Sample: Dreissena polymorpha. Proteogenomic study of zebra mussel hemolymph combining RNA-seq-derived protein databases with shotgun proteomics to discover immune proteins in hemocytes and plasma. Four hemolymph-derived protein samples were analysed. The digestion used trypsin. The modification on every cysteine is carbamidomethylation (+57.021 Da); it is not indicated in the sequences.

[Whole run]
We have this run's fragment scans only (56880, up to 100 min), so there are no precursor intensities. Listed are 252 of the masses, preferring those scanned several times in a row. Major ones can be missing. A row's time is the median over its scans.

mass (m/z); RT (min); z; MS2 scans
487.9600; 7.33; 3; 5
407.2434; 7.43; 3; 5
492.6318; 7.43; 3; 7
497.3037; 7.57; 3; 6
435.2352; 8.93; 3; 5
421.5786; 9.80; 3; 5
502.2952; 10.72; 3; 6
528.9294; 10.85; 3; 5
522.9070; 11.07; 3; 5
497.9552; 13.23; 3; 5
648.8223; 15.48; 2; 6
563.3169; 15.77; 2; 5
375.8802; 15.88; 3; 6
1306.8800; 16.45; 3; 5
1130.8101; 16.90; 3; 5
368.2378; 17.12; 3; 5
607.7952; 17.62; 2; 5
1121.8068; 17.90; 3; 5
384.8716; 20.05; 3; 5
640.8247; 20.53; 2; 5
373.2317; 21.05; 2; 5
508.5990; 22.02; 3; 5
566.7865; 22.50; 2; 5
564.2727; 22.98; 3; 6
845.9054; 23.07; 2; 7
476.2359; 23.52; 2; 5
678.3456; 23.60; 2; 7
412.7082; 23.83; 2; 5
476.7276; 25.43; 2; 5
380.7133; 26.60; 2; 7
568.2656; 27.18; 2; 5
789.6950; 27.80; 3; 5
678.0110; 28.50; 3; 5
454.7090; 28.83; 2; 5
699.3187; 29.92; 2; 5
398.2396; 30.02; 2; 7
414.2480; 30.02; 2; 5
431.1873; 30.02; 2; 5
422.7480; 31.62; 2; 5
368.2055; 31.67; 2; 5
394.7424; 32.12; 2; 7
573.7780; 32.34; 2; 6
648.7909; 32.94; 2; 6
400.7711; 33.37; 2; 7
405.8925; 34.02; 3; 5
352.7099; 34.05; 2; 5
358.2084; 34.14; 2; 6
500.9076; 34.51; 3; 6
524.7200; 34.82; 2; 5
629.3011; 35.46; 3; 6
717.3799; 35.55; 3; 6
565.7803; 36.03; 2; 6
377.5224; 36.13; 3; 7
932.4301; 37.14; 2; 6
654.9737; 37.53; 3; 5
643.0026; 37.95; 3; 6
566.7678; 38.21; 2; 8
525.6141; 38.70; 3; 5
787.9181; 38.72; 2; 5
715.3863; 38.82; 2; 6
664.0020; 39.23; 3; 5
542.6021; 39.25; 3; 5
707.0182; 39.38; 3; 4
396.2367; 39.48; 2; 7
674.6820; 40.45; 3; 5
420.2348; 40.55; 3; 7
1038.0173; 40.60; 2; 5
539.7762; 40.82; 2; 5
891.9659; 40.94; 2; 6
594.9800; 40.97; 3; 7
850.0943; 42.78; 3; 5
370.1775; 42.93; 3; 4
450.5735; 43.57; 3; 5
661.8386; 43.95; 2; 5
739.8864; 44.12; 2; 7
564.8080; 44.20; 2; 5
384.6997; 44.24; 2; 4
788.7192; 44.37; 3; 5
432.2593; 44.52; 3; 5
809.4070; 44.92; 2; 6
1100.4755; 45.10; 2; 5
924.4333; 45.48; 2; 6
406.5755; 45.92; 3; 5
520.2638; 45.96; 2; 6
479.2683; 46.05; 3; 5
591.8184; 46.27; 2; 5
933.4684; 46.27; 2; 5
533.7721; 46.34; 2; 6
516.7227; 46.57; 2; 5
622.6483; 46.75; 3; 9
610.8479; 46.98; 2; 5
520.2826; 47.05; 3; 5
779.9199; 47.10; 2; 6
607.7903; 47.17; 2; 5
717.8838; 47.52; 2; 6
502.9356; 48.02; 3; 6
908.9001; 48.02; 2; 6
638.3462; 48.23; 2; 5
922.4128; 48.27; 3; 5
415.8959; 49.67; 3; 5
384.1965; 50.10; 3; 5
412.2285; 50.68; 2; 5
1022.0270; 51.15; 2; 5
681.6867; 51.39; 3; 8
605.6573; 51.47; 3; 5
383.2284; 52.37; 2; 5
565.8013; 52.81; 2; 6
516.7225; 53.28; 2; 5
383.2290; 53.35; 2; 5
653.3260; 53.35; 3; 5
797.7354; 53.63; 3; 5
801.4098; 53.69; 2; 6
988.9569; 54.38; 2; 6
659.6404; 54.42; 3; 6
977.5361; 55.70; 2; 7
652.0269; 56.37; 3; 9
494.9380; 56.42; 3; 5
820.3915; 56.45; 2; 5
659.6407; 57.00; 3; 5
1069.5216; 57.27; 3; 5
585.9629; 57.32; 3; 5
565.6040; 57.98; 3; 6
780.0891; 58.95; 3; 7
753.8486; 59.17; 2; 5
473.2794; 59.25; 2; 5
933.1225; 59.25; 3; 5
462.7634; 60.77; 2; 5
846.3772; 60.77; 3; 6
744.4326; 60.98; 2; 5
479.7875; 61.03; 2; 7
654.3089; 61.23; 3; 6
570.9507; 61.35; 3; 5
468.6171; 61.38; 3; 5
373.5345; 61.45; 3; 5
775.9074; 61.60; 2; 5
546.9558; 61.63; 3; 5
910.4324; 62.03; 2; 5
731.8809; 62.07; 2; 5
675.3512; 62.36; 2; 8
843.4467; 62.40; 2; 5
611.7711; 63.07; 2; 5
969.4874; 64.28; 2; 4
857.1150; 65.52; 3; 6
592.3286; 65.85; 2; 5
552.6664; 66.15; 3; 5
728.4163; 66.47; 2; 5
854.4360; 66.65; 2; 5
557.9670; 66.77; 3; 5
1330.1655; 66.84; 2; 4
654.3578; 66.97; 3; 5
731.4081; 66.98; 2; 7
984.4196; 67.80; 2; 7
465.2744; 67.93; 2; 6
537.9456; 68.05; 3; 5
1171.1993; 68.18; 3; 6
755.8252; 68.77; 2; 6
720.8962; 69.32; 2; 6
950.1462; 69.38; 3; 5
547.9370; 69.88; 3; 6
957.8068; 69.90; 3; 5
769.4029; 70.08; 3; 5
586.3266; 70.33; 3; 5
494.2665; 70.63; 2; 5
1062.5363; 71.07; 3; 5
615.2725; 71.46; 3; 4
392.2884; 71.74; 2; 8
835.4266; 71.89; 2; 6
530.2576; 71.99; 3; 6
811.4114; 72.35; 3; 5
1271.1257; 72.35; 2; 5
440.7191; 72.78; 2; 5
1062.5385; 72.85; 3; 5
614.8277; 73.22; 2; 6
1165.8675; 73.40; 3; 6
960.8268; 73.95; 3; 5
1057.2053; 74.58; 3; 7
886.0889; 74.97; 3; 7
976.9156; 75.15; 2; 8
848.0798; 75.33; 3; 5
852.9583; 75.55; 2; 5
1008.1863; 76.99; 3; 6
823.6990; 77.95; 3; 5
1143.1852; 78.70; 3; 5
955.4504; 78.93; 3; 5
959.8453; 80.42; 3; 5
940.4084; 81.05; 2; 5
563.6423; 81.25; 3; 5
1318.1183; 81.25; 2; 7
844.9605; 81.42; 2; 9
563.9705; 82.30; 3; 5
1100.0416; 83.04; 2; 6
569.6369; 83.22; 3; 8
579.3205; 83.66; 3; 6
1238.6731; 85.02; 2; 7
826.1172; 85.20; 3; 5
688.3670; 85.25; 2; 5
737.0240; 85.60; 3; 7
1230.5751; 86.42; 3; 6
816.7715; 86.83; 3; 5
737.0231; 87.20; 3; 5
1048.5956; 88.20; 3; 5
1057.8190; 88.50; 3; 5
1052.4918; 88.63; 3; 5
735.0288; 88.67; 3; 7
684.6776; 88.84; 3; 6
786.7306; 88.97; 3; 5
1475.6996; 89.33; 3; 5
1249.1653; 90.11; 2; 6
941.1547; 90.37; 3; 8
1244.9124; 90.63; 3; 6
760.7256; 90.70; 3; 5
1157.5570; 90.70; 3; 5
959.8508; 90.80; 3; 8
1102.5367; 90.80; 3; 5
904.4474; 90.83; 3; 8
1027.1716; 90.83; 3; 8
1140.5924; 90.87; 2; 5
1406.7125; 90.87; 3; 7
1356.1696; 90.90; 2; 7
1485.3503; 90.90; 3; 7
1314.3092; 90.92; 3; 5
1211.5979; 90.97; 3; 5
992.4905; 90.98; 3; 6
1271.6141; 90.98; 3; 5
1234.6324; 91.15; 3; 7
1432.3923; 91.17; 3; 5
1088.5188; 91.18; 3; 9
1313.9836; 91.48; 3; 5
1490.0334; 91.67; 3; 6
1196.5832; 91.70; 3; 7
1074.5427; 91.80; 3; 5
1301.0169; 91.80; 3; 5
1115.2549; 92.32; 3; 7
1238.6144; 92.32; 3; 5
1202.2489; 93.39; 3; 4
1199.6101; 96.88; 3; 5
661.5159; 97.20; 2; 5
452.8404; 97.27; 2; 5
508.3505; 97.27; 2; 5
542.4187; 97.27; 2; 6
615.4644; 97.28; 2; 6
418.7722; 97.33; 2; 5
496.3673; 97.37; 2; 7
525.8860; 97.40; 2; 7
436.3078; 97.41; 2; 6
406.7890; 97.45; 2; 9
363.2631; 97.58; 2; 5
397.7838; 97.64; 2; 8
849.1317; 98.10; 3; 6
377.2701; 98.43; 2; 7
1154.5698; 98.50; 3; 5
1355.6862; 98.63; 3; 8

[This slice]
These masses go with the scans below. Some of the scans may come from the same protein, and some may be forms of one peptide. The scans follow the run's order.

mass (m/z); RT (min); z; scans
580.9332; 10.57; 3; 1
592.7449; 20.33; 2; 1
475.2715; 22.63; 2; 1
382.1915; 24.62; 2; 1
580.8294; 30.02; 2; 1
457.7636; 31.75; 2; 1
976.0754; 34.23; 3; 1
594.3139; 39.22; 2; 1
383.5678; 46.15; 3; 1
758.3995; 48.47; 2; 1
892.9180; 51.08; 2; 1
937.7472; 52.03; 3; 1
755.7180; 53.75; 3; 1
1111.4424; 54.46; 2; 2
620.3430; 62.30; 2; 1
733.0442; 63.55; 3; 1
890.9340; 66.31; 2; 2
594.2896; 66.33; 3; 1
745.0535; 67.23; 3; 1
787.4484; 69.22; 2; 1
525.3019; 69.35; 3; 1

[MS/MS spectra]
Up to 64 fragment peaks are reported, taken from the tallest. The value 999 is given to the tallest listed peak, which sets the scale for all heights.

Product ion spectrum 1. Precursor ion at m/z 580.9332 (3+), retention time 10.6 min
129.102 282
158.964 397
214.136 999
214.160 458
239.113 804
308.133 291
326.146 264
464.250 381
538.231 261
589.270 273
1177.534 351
Fragment annotation:
464.250 y4
1177.534 y10
589.270 y10++
239.113 b2 +TH
326.146 b3 +S
129.102 y1-H2O
308.133 b3-H2O
Proposed peptides: {"THSTHPDEEDKGPYK": "90%"}

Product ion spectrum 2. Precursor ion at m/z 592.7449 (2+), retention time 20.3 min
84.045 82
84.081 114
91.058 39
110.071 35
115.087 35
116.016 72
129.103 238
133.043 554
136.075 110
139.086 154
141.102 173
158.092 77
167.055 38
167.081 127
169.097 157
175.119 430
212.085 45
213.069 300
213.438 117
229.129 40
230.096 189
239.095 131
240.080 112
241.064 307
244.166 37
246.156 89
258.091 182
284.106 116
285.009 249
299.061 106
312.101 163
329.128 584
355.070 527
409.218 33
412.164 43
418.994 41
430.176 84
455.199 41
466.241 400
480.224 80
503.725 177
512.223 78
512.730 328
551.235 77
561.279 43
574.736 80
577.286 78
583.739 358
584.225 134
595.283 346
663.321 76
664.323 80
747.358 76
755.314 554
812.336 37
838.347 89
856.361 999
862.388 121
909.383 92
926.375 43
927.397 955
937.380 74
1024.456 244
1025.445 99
Fragment annotation:
175.119 y1 +R
246.156 y2 +A
409.218 y3 +Y
466.241 y4 +G
595.283 y5 +E
755.314 y6 +C
856.361 y7 +T
927.397 y8 +A
1024.456 y9 +P
512.730 y9++
258.091 b2 +CP
329.128 b3 +A
430.176 b4 +T
158.092 y1-NH3
229.129 y2-NH3
838.347 y7-H2O
909.383 y8-H2O
455.199 y8-H2O++
503.725 y9-H2O++
240.080 b2-H2O
412.164 b4-H2O
133.043 a1
230.096 a2
583.739 precursor-H2O++
584.225 precursor-NH3++
141.102 int PA-CO
169.097 int PA
84.045 imm E-H2O
136.075 imm Y
Proposed peptides: {"CPATCEGYAR": "99%"}

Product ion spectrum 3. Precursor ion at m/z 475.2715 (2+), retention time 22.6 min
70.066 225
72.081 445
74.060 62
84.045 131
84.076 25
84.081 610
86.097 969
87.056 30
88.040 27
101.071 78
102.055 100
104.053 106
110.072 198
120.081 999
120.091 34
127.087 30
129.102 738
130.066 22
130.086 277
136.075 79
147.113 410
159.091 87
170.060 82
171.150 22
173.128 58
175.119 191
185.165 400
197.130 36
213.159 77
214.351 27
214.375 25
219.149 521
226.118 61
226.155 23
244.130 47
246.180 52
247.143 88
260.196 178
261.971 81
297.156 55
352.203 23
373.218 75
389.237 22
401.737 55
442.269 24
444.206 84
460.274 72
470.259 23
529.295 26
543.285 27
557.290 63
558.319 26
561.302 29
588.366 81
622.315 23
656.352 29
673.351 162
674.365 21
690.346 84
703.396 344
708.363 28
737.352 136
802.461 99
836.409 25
Fragment annotation:
147.113 y1 +K
260.196 y2 +I
389.237 y3 +E
460.274 y4 +A
588.366 y5 +K
703.396 y6 +D
352.203 y6++
802.461 y7 +V
401.737 y7++
247.143 b2 +FV
561.302 b5 +DKA
690.346 b6 +E
129.102 y1-H2O
130.086 y1-NH3
442.269 y4-H2O
543.285 b5-H2O
219.149 a2
244.130 int DK
444.206 int DKAE
72.081 imm V
84.045 imm E-H2O
84.081 imm K-NH3
86.097 imm L/I
88.040 imm D
102.055 imm E
120.081 imm F
Proposed peptides: {"FVDKAEIK": "99%"}

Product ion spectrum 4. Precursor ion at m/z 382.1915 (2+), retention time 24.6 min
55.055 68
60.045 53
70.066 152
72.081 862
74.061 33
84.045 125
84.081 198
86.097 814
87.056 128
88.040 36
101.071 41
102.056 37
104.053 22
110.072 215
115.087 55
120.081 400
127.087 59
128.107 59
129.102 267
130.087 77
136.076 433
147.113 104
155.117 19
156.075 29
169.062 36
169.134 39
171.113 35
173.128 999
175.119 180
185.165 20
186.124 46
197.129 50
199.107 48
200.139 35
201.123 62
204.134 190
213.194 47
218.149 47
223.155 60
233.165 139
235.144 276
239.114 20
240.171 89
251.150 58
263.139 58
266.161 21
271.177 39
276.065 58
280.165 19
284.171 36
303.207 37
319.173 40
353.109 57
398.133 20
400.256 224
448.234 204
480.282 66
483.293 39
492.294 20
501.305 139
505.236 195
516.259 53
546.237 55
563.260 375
Fragment annotation: nothing assigned
Proposed peptides: unknown

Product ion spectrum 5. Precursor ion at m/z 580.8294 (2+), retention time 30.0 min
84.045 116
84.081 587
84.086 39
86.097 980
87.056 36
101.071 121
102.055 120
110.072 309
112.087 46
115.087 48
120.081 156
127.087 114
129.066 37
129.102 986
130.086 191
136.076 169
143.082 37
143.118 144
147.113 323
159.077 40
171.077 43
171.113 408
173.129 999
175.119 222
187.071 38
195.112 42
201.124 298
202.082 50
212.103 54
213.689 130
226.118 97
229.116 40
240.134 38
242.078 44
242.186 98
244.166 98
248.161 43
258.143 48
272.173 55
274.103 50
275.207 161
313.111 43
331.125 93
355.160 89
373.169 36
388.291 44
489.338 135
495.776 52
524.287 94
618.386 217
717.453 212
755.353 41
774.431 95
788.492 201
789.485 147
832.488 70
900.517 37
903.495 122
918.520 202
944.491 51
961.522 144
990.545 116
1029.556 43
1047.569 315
Fragment annotation:
147.113 y1 +K
275.207 y2 +K
388.291 y3 +L
489.338 y4 +T
618.386 y5 +E
717.453 y6 +V
788.492 y7 +A
990.545 y9 +SD
495.776 y9++
1047.569 y10 +G
524.287 y10++
171.113 b2 +LG
258.143 b3 +S
373.169 b4 +D
129.102 y1-H2O
130.086 y1-NH3
1029.556 y10-H2O
240.134 b3-H2O
355.160 b4-H2O
755.353 b8-H2O
143.118 a2
274.103 int SDA
331.125 int GSDA
84.045 imm E-H2O
84.081 imm K-NH3
86.097 imm L/I
102.055 imm E
Proposed peptides: {"LGSDAVETLKK": "99%"}

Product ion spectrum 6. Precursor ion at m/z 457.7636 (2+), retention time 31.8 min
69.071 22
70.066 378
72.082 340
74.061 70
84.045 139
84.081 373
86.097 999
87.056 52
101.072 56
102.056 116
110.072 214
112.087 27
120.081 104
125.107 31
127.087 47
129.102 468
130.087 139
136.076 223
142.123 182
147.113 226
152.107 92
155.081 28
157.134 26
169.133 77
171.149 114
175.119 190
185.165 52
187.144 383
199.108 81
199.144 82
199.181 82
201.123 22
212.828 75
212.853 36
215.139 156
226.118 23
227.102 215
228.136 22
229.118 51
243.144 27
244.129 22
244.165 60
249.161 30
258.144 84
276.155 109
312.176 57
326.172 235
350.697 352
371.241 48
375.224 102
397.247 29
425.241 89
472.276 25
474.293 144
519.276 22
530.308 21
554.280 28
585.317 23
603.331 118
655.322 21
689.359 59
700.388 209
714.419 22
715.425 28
Fragment annotation:
147.113 y1 +K
276.155 y2 +E
375.224 y3 +V
474.293 y4 +V
603.331 y5 +E
700.388 y6 +P
350.697 y6++
215.139 b2 +LT
129.102 y1-H2O
130.087 y1-NH3
258.144 y2-H2O
187.144 a2
171.149 int VV-CO
199.108 int TP
199.144 int VV
201.123 int EV-CO
227.102 int PE
229.118 int EV
326.172 int PEV
425.241 int PEVV
554.280 int PEVVE
70.066 imm P
72.082 imm V
74.061 imm T
84.045 imm E-H2O
84.081 imm K-NH3
86.097 imm L/I
102.056 imm E
Proposed peptides: {"LTPEVVEK": "95%"}

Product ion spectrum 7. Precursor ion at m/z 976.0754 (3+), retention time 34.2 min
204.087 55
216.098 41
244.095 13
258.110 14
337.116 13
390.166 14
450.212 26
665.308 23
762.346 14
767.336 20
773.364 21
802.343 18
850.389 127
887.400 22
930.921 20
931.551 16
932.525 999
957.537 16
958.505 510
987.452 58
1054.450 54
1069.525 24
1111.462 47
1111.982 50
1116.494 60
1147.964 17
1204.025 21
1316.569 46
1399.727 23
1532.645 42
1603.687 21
Fragment annotation:
450.212 y4
665.308 y6 +SQ
850.389 y8 +GQ
987.452 y9 +H
1116.494 y10 +E
1316.569 y12 +AE
1532.645 y14 +SE
1603.687 y15 +A
802.343 y15++
887.400 y17++ +GL
930.921 y18++ +S
1054.450 y20++ +SC
1111.462 y21++ +N
1204.025 y23++ +NA
390.166 b4
244.095 b3-H2O
Proposed peptides: {"SSSQENANSCSGLASEAEEHGQSQSMGR at M+1": "98%"}

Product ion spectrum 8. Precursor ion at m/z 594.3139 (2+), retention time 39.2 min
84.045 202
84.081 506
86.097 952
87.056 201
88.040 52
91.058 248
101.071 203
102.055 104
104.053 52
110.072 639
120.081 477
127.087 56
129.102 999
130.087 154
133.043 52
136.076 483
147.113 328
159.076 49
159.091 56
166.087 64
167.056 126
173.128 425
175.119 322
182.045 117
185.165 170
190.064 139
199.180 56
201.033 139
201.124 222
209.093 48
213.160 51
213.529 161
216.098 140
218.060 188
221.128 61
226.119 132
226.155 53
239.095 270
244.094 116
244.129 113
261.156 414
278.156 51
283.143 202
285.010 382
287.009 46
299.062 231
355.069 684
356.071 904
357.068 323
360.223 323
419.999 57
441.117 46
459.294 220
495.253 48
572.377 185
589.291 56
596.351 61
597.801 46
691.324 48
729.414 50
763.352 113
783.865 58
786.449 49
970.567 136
Fragment annotation:
147.113 y1 +K
261.156 y2 +N
360.223 y3 +V
459.294 y4 +V
572.377 y5 +L
970.567 y9
218.060 b2 +GC
129.102 y1-H2O
130.087 y1-NH3
244.129 y2-NH3
190.064 a2
84.081 imm K-NH3
86.097 imm L/I
87.056 imm N
133.043 imm C(cam)
Proposed peptides: {"GCNGNILVVNK": "99%"}

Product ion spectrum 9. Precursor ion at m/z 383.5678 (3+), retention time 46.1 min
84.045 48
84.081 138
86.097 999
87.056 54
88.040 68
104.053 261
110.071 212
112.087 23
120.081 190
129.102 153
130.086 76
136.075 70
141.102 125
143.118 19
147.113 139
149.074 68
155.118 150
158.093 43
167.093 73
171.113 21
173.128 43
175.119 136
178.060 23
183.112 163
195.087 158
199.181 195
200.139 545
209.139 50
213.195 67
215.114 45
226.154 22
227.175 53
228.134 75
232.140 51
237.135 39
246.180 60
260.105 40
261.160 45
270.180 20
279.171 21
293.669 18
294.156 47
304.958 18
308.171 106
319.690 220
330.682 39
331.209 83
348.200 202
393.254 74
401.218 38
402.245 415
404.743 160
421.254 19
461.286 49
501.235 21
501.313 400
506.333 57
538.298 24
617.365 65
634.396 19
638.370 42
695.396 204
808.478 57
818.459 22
Fragment annotation:
175.119 y1 +R
232.140 y2 +G
331.209 y3 +V
402.245 y4 +A
501.313 y5 +V
638.370 y6 +H
319.690 y6++
695.396 y7 +G
348.200 y7++
808.478 y8 +L
404.743 y8++
461.286 y9++ +L
228.134 b2 +NI
158.093 y1-NH3
215.114 y2-NH3
87.056 a1
200.139 a2
143.118 int LG-CO
167.093 int GH-CO
171.113 int LG
195.087 int GH
199.181 int IL-CO
209.139 int HV-CO
227.175 int IL
237.135 int HV
270.180 int VAV
294.156 int GHV
308.171 int LGH
421.254 int LLGH
86.097 imm L/I
110.071 imm H
112.087 imm R-NH3
Proposed peptides: {"NILLGHVAVGR": "99%"}

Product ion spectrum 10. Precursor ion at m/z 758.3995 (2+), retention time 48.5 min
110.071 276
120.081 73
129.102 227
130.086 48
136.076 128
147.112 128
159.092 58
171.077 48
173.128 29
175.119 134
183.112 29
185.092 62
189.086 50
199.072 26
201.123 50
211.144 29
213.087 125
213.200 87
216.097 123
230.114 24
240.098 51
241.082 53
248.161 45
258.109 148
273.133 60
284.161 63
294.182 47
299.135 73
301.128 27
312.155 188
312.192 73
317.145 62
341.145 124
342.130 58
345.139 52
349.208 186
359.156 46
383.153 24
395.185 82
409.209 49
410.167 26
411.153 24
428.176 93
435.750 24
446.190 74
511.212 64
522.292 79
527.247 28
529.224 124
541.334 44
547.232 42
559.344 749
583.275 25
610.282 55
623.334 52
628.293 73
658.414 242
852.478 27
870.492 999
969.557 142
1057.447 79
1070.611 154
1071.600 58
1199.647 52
Fragment annotation:
147.112 y1 +K
248.161 y2 +T
349.208 y3 +T
559.344 y5 +PI
658.414 y6 +V
870.492 y8 +PD
435.750 y8++
969.557 y9 +V
1070.611 y10 +T
1199.647 y11 +E
189.086 b2 +TS
317.145 b3 +Q
446.190 b4 +E
547.232 b5 +T
129.102 y1-H2O
130.086 y1-NH3
541.334 y5-H2O
852.478 y8-H2O
171.077 b2-H2O
299.135 b3-H2O
428.176 b4-H2O
529.224 b5-H2O
628.293 b6-H2O
173.128 int TV-CO
183.112 int TV-H2O
185.092 int PD-CO
201.123 int TV
211.144 int PI
213.087 int PD
216.097 int SQ
230.114 int QE-CO
240.098 int QE-H2O
258.109 int QE
294.182 int PIT-H2O
312.155 int VPD
312.192 int PIT
341.145 int QET-H2O
345.139 int SQE
359.156 int QET
409.209 int PDVP
522.292 int PDVPI
Proposed peptides: {"TSQETVPDVPITTK": "99%"}

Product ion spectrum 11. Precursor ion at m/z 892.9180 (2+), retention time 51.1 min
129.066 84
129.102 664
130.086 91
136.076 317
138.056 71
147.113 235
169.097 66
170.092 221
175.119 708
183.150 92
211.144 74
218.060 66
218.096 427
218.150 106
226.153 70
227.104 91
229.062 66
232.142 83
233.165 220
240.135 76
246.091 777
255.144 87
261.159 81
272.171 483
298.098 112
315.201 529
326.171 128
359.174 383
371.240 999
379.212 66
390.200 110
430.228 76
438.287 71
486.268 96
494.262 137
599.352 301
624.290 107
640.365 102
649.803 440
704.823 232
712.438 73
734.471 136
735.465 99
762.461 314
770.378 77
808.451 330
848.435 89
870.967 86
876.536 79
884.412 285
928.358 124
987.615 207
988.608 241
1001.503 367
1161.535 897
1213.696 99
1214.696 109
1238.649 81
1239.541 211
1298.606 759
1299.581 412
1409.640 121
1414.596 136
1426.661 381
Fragment annotation:
175.119 y1 +R
272.171 y2 +P
371.240 y3 +V
486.268 y4 +D
599.352 y5 +L
712.438 y6 +I
1001.503 y8 +CE
1161.535 y9 +C
1298.606 y10 +H
649.803 y10++
1426.661 y11 +Q
770.378 y12++ +I
246.091 b2 +NM
359.174 b3 +I
624.290 b5 +QH
1299.581 b10
1414.596 b11 +D
255.144 y2-NH3
1409.640 y11-NH3
704.823 y11-H2O++
229.062 b2-NH3
218.096 a2
884.412 precursor-NH3++
298.098 int HC
379.212 int IQH
Proposed peptides: {"NMIQHCCEILDVPR": "65%", "NMIQHCCEIIDVPR": "30%"}
These differ only by I and L, which have the same mass.

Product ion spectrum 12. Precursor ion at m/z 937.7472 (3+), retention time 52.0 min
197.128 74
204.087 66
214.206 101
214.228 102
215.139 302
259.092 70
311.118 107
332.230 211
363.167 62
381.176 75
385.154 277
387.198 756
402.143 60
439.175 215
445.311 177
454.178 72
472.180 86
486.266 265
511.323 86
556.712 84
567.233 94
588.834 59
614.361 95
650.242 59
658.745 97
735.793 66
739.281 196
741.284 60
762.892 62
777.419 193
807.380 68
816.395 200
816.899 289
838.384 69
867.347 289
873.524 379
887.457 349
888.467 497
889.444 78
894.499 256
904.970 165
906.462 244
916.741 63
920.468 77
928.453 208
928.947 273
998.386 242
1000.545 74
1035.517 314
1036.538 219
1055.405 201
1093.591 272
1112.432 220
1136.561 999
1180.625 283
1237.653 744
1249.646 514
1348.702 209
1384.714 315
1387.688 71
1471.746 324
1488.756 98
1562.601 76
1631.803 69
Fragment annotation: nothing assigned
Proposed peptides: no confident match
Several fragments fit a peptide of similar m/z: EICSFGSGYGGNSILGKK, charge 2, m/z 937.46; its peaks: y3 332.230, y4 445.311, y12 1180.625, y13 1237.653, y14 1384.714, y15 1471.746

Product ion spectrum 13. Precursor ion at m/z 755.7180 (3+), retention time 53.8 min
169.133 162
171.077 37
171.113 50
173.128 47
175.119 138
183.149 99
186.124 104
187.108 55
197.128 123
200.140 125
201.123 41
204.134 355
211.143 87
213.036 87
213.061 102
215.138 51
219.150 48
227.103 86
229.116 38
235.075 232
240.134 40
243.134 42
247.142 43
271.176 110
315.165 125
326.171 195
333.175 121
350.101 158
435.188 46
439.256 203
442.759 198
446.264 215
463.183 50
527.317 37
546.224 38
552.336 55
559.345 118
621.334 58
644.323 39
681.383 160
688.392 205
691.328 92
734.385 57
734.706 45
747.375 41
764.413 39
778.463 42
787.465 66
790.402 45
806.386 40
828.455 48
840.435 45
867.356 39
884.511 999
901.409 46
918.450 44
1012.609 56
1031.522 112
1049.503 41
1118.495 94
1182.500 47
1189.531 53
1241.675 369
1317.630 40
Fragment annotation:
204.134 y2 +GK
333.175 y3 +E
446.264 y4 +L
559.345 y5 +I
688.392 y6 +E
787.465 y7 +V
884.511 y8 +P
442.759 y8++
1012.609 y9 +K
764.413 y14++
828.455 y15++ +K
235.075 b2 +M[+15.9949]S
350.101 b3 +D
463.183 b4 +I
867.356 b7 +M[+15.9949]KE
1182.500 b10 +SLD
691.328 b12++ +AK
1031.522 b18++
186.124 y2-H2O
187.108 y2-NH3
315.165 y3-H2O
271.176 y5-H2O++
171.077 b2-CH4SO
546.224 b5-CH4SO
1317.630 b12-CH4SO
435.188 a4
734.385 precursor-CH4SO+++
169.133 int PV-CO
173.128 int SL-CO
197.128 int PV
200.140 int AK
201.123 int SL
215.138 int EI-CO
229.116 int DI
243.134 int EI
326.171 int PVE
439.256 int PVEI
552.336 int PVEIL
681.383 int PVEILE
Proposed peptides: {"M[+15.9949]SDIM[+15.9949]KESLDAKPVEILEGK": "99%"}

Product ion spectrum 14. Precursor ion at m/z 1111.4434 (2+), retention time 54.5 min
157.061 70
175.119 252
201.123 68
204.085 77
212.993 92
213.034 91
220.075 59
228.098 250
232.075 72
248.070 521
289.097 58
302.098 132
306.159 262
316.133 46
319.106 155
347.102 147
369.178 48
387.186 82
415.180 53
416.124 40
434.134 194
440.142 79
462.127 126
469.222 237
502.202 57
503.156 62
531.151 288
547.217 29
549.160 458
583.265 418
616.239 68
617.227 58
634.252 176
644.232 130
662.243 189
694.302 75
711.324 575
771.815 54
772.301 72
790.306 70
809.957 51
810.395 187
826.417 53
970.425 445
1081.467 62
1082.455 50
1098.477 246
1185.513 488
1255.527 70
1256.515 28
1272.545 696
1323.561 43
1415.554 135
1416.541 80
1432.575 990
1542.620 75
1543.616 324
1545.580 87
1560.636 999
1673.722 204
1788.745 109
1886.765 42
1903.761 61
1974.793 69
Fragment annotation:
175.119 y1 +R
306.159 y2 +M
469.222 y3 +Y
583.265 y4 +N
711.324 y5 +Q
810.395 y6 +V
970.425 y7 +C
1098.477 y8 +Q
1185.513 y9 +S
1272.545 y10 +S
1432.575 y11 +C
1560.636 y12 +Q
1673.722 y13 +I
1788.745 y14 +D
1903.761 y15 +D
1974.793 y16 +A
248.070 b2 +SC
319.106 b3 +A
434.134 b4 +D
549.160 b5 +D
662.243 b6 +I
790.306 b7 +Q
694.302 y5-NH3
1255.527 y10-NH3
1415.554 y11-NH3
1542.620 y12-H2O
1543.616 y12-NH3
771.815 y12-H2O++
416.124 b4-H2O
531.151 b5-H2O
644.232 b6-H2O
220.075 a2
634.252 a6
232.075 int CA
289.097 int QC
302.098 int ADD
347.102 int CAD
415.180 int ADDI
462.127 int CADD
Proposed peptides: {"SCADDIQCSSQCVQNYMR": "99%"}

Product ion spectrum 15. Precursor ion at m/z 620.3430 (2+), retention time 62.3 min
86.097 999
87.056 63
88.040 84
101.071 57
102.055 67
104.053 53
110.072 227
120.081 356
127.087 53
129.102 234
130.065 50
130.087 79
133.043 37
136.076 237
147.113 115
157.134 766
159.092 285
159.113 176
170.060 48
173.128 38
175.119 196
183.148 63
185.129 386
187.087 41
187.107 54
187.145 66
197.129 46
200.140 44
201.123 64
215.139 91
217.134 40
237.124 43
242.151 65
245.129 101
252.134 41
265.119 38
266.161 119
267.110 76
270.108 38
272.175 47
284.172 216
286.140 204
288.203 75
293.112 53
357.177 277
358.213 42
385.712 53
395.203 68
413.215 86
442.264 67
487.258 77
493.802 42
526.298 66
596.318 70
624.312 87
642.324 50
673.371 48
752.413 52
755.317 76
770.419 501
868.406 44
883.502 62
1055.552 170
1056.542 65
Fragment annotation:
147.113 y1 +K
284.172 y2 +H
413.215 y3 +E
526.298 y4 +I
673.371 y5 +F
770.419 y6 +P
385.712 y6++
883.502 y7 +I
1055.552 y9 +GD
185.129 b2 +AL
242.151 b3 +G
357.177 b4 +D
129.102 y1-H2O
130.087 y1-NH3
266.161 y2-H2O
395.203 y3-H2O
752.413 y6-H2O
157.134 a2
217.134 int PF-CO
245.129 int PF
267.110 int EH
286.140 int LGD
358.213 int IPF
487.258 int PFIE
624.312 int PFIEH
86.097 imm L/I
88.040 imm D
102.055 imm E
110.072 imm H
120.081 imm F
Proposed peptides: {"ALGDIPFIEHK": "99%"}

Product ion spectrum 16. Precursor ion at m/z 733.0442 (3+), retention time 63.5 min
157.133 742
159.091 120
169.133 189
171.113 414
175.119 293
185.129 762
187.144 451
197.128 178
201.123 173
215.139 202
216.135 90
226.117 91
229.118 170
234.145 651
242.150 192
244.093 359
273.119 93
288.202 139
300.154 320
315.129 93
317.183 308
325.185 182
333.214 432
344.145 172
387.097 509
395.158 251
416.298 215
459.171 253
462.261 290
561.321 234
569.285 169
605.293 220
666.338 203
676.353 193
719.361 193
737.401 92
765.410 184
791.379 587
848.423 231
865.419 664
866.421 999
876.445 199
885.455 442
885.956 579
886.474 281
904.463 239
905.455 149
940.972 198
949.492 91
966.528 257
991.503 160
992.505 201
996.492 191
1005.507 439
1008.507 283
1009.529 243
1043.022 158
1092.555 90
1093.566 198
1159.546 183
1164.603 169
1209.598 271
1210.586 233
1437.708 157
Fragment annotation:
234.145 y2 +SK
333.214 y3 +V
462.261 y4 +E
561.321 y5 +V
676.353 y6 +D
791.379 y7 +D
904.463 y8 +I
1005.507 y9 +T
885.455 y15++
949.492 y16++ +Q
185.129 b2 +LA
300.154 b3 +D
996.492 b8
216.135 y2-H2O
876.445 y15-H2O++
940.972 y16-NH3++
157.133 a2
315.129 int ADQ
344.145 int IDD
459.171 int DDVE
569.285 int PWRE
666.338 int PWREP
765.410 int PWREPV
159.091 imm W
885.956 y15++ 13C
Proposed peptides: {"LADQPWREPVTIDDVEVSK": "99%"}

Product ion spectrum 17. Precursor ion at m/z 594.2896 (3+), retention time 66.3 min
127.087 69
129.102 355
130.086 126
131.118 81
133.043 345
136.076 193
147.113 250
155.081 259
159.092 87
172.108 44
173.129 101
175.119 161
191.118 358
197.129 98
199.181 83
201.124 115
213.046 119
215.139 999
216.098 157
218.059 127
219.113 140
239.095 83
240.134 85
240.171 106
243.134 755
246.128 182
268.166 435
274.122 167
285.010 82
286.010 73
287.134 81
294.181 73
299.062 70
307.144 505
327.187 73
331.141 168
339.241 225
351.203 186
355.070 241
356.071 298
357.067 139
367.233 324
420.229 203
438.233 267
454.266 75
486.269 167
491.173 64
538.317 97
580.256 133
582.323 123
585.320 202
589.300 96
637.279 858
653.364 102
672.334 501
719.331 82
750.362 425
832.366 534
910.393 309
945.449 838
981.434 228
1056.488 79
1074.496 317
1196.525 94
Fragment annotation:
147.113 y1 +K
307.144 y2 +C
420.229 y3 +I
580.256 y4 +C
637.279 y5 +G
750.362 y6 +L
910.393 y7 +C
981.434 y8 +A
1196.525 y10 +SQ
219.113 b2 +FA
486.269 b5 +PGL
129.102 y1-H2O
130.086 y1-NH3
191.118 a2
268.166 int PGL
287.134 int SQA
331.141 int CLG
367.233 int PGLV
454.266 int PGLVS
491.173 int CLGC
582.323 int PGLVSQ
133.043 imm C(cam)
Proposed peptides: {"FAPGLVSQACLGCICK": "99%"}
Likely interfering peptide: IELCSFSGFK, charge 2, m/z 594.29; its peaks: b2 243.134, y2 294.181, y3 351.203, y4 438.233, y6 672.334, y7 832.366, y8 945.449, y9 1074.496

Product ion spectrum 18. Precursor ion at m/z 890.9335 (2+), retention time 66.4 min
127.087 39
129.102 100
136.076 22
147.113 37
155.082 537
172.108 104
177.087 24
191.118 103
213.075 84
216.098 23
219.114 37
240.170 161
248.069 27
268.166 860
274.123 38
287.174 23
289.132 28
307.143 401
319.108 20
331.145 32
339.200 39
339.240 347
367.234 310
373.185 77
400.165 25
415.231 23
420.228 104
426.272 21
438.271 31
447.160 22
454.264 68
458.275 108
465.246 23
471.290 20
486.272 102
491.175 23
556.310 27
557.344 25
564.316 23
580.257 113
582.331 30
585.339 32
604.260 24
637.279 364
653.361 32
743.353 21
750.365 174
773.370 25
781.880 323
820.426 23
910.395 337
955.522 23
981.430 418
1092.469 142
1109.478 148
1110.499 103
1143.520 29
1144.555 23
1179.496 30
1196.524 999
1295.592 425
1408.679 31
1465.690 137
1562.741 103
Same neutral mass as scan 17, in a different charge state and at about the same time. Recurring here: that scan's y2, y3, y4, y5, y6, y7, y8 and y10.
Fragment annotation:
147.113 y1 +K
307.143 y2 +C
420.228 y3 +I
580.257 y4 +C
637.279 y5 +G
750.365 y6 +L
910.395 y7 +C
981.430 y8 +A
1109.478 y9 +Q
1196.524 y10 +S
1295.592 y11 +V
1408.679 y12 +L
1465.690 y13 +G
1562.741 y14 +P
781.880 y14++
219.114 b2 +FA
373.185 b4 +PG
486.272 b5 +L
585.339 b6 +V
129.102 y1-H2O
289.132 y2-H2O
1092.469 y9-NH3
1179.496 y10-NH3
773.370 y14-NH3++
191.118 a2
458.275 a5
557.344 a6
127.087 int PG-CO
155.082 int PG
216.098 int SQ
268.166 int PGL
274.123 int CL
331.145 int CLG
367.234 int PGLV
454.264 int PGLVS
491.175 int CLGC
Proposed peptides: {"FAPGLVSQACLGCICK": "99%"}

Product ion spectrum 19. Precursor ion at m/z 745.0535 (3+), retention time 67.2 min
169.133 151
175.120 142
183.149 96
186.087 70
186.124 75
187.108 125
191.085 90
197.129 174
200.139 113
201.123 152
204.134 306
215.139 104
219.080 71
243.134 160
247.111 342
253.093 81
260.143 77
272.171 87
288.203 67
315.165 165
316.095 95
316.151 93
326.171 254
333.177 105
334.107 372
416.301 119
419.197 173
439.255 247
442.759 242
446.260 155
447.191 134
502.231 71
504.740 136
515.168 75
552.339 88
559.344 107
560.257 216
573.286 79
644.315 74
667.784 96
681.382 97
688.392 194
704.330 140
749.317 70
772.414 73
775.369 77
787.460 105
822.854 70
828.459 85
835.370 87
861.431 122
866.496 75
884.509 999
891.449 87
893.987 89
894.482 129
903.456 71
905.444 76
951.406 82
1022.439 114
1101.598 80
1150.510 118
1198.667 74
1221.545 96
Against scan 13, this peptide measures about 31.99 Da lighter. The peaks in common include that scan's y3, y4, y5, y6, y7, y8, y8++ and y15++. Shifted by that mass: scan 13's b7 to 835.370, b10 to 1150.510.
Fragment annotation:
204.134 y2 +GK
333.177 y3 +E
446.260 y4 +L
559.344 y5 +I
688.392 y6 +E
787.460 y7 +V
884.509 y8 +P
442.759 y8++
1198.667 y11 +DAK
828.459 y15++
893.987 y16++ +M
219.080 b2 +MS
334.107 b3 +D
447.191 b4 +I
835.370 b7 +MKE
1150.510 b10 +SLD
1221.545 b11 +A
186.124 y2-H2O
187.108 y2-NH3
315.165 y3-H2O
316.151 y3-NH3
866.496 y8-H2O
316.095 b3-H2O
191.085 a2
419.197 a4
169.133 int PV-CO
197.129 int PV
200.139 int AK
201.123 int SL
215.139 int EI-CO
243.134 int EI
260.143 int MK
326.171 int PVE
439.255 int PVEI
552.339 int PVEIL
681.382 int PVEILE
894.482 y16++ 13C
Proposed peptides: {"MSDIMKESLDAKPVEILEGK": "99%"}

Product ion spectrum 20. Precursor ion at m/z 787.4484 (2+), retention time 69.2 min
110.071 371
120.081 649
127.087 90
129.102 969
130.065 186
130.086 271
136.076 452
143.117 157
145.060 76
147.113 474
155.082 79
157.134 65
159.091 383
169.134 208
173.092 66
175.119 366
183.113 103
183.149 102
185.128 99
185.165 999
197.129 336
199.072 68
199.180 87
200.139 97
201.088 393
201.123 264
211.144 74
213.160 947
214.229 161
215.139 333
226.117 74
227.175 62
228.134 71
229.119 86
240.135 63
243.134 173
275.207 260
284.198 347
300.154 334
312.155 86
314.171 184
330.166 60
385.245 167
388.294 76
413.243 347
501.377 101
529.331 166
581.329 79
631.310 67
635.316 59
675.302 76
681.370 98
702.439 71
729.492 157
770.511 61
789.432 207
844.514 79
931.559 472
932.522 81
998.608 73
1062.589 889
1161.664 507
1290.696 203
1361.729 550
Fragment annotation:
147.113 y1 +K
275.207 y2 +K
388.294 y3 +L
501.377 y4 +L
729.492 y6 +VE
844.514 y7 +D
931.559 y8 +S
1062.589 y9 +M
1161.664 y10 +V
581.329 y10++
1290.696 y11 +E
1361.729 y12 +A
681.370 y12++
213.160 b2 +VL
284.198 b3 +A
413.243 b4 +E
129.102 y1-H2O
130.086 y1-NH3
185.165 a2
385.245 a4
157.134 int LA-CO
173.092 int AE-CO
185.128 int LA
199.180 int LL-CO
201.088 int AE
201.123 int EV-CO
215.139 int EL-CO
227.175 int LL
229.119 int EV
243.134 int EL
300.154 int AEV
314.171 int LAE
Proposed peptides: {"VLAEVMSDVELLKK": "99%"}

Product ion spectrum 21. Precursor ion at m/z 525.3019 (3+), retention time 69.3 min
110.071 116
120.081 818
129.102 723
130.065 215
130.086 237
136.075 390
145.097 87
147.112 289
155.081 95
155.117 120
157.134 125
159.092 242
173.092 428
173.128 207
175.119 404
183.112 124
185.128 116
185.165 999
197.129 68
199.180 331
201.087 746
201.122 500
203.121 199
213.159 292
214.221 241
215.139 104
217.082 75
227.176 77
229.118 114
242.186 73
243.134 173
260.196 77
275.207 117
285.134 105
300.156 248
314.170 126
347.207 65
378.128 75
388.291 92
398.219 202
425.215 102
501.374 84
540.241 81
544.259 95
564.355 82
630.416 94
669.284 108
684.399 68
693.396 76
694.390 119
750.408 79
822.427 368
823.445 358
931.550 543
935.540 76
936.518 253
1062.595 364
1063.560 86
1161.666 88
Same neutral mass as scan 20, at another charge and at about the same time. Shared peaks include scan 20's b2, y1, y2, y3, y4 and y8.
Fragment annotation:
147.112 y1 +K
275.207 y2 +K
388.291 y3 +L
501.374 y4 +L
630.416 y5 +E
931.550 y8 +SDV
213.159 b2 +VL
129.102 y1-H2O
130.086 y1-NH3
185.165 a2
300.156 int AEV
314.170 int LAE
Proposed peptides: {"VLAEVMSDVELLKK": "99%"}

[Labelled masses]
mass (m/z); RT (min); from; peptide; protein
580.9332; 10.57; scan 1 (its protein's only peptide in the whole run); THSTHPDEEDKGPYK; DNA-directed RNA polymerase subunit (A0A9D4FVI8) (rests on one peptide)
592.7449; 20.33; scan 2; CPATCEGYAR; lysozyme (A0A9D4EFK7)
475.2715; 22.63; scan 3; FVDKAEIK; FAS1 domain-containing protein (A0A9D3YET0)
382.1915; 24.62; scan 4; unlabelled; -
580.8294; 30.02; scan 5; LGSDAVETLKK; FAS1 domain-containing protein (A0A9D3YET0)
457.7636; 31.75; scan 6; LTPEVVEK; 2'-phosphotransferase (A0A9D4LDW4)
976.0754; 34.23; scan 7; SSSQENANSCSGLASEAEEHGQSQSMGR at M+1; 2'-phosphotransferase (A0A9D4LDW4)
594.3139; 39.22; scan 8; GCNGNILVVNK; FAS1 domain-containing protein (A0A9D3YET0)
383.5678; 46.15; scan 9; NILLGHVAVGR; FAS1 domain-containing protein (A0A9D3YET0)
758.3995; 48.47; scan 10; TSQETVPDVPITTK; 2'-phosphotransferase (A0A9D4LDW4)
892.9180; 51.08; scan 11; NMIQHCCEILDVPR (I or L uncertain); DEK-C domain-containing protein (A0A9D3Y4Y4)
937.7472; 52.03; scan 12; unlabelled; -
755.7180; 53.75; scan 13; M[+15.9949]SDIM[+15.9949]KESLDAKPVEILEGK; DEK-C domain-containing protein (A0A9D3Y4Y4)
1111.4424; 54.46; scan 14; SCADDIQCSSQCVQNYMR; lysozyme (A0A9D4EFK7)
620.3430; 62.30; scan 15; ALGDIPFIEHK; DEK-C domain-containing protein (A0A9D3Y4Y4)
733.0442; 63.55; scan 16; LADQPWREPVTIDDVEVSK; 2'-phosphotransferase (A0A9D4LDW4)
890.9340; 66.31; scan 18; FAPGLVSQACLGCICK; lysozyme (A0A9D4EFK7)
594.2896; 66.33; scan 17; FAPGLVSQACLGCICK; lysozyme (A0A9D4EFK7)
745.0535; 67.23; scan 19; MSDIMKESLDAKPVEILEGK; DEK-C domain-containing protein (A0A9D3Y4Y4)
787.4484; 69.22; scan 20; VLAEVMSDVELLKK; FAS1 domain-containing protein (A0A9D3YET0)
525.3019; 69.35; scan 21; VLAEVMSDVELLKK; FAS1 domain-containing protein (A0A9D3YET0)

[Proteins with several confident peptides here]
- Scans 2, 14, 17 and 18: 3 peptides of lysozyme (DPMN_180272, A0A9D4EFK7). These scans cover residues 108-123, 164-181 and 189-198 of its 228 residues.
- Scans 3, 5, 8, 9, 20 and 21: 5 peptides of FAS1 domain-containing protein (DPMN_084567, A0A9D3YET0). These scans cover residues 287-297, 547-560, 620-630, 684-694 and 747-754 of its 794 residues.
- Scans 6, 7, 10 and 16: 4 peptides of 2'-phosphotransferase (DPMN_099354, A0A9D4LDW4). These scans cover residues 19-46, 522-535, 543-561 and 703-710 of its 802 residues.
- Scans 11, 13, 15 and 19: 3 peptides of DEK-C domain-containing protein (DPMN_081428, A0A9D3Y4Y4). These scans cover residues 108-127, 130-140 and 200-213 of its 453 residues.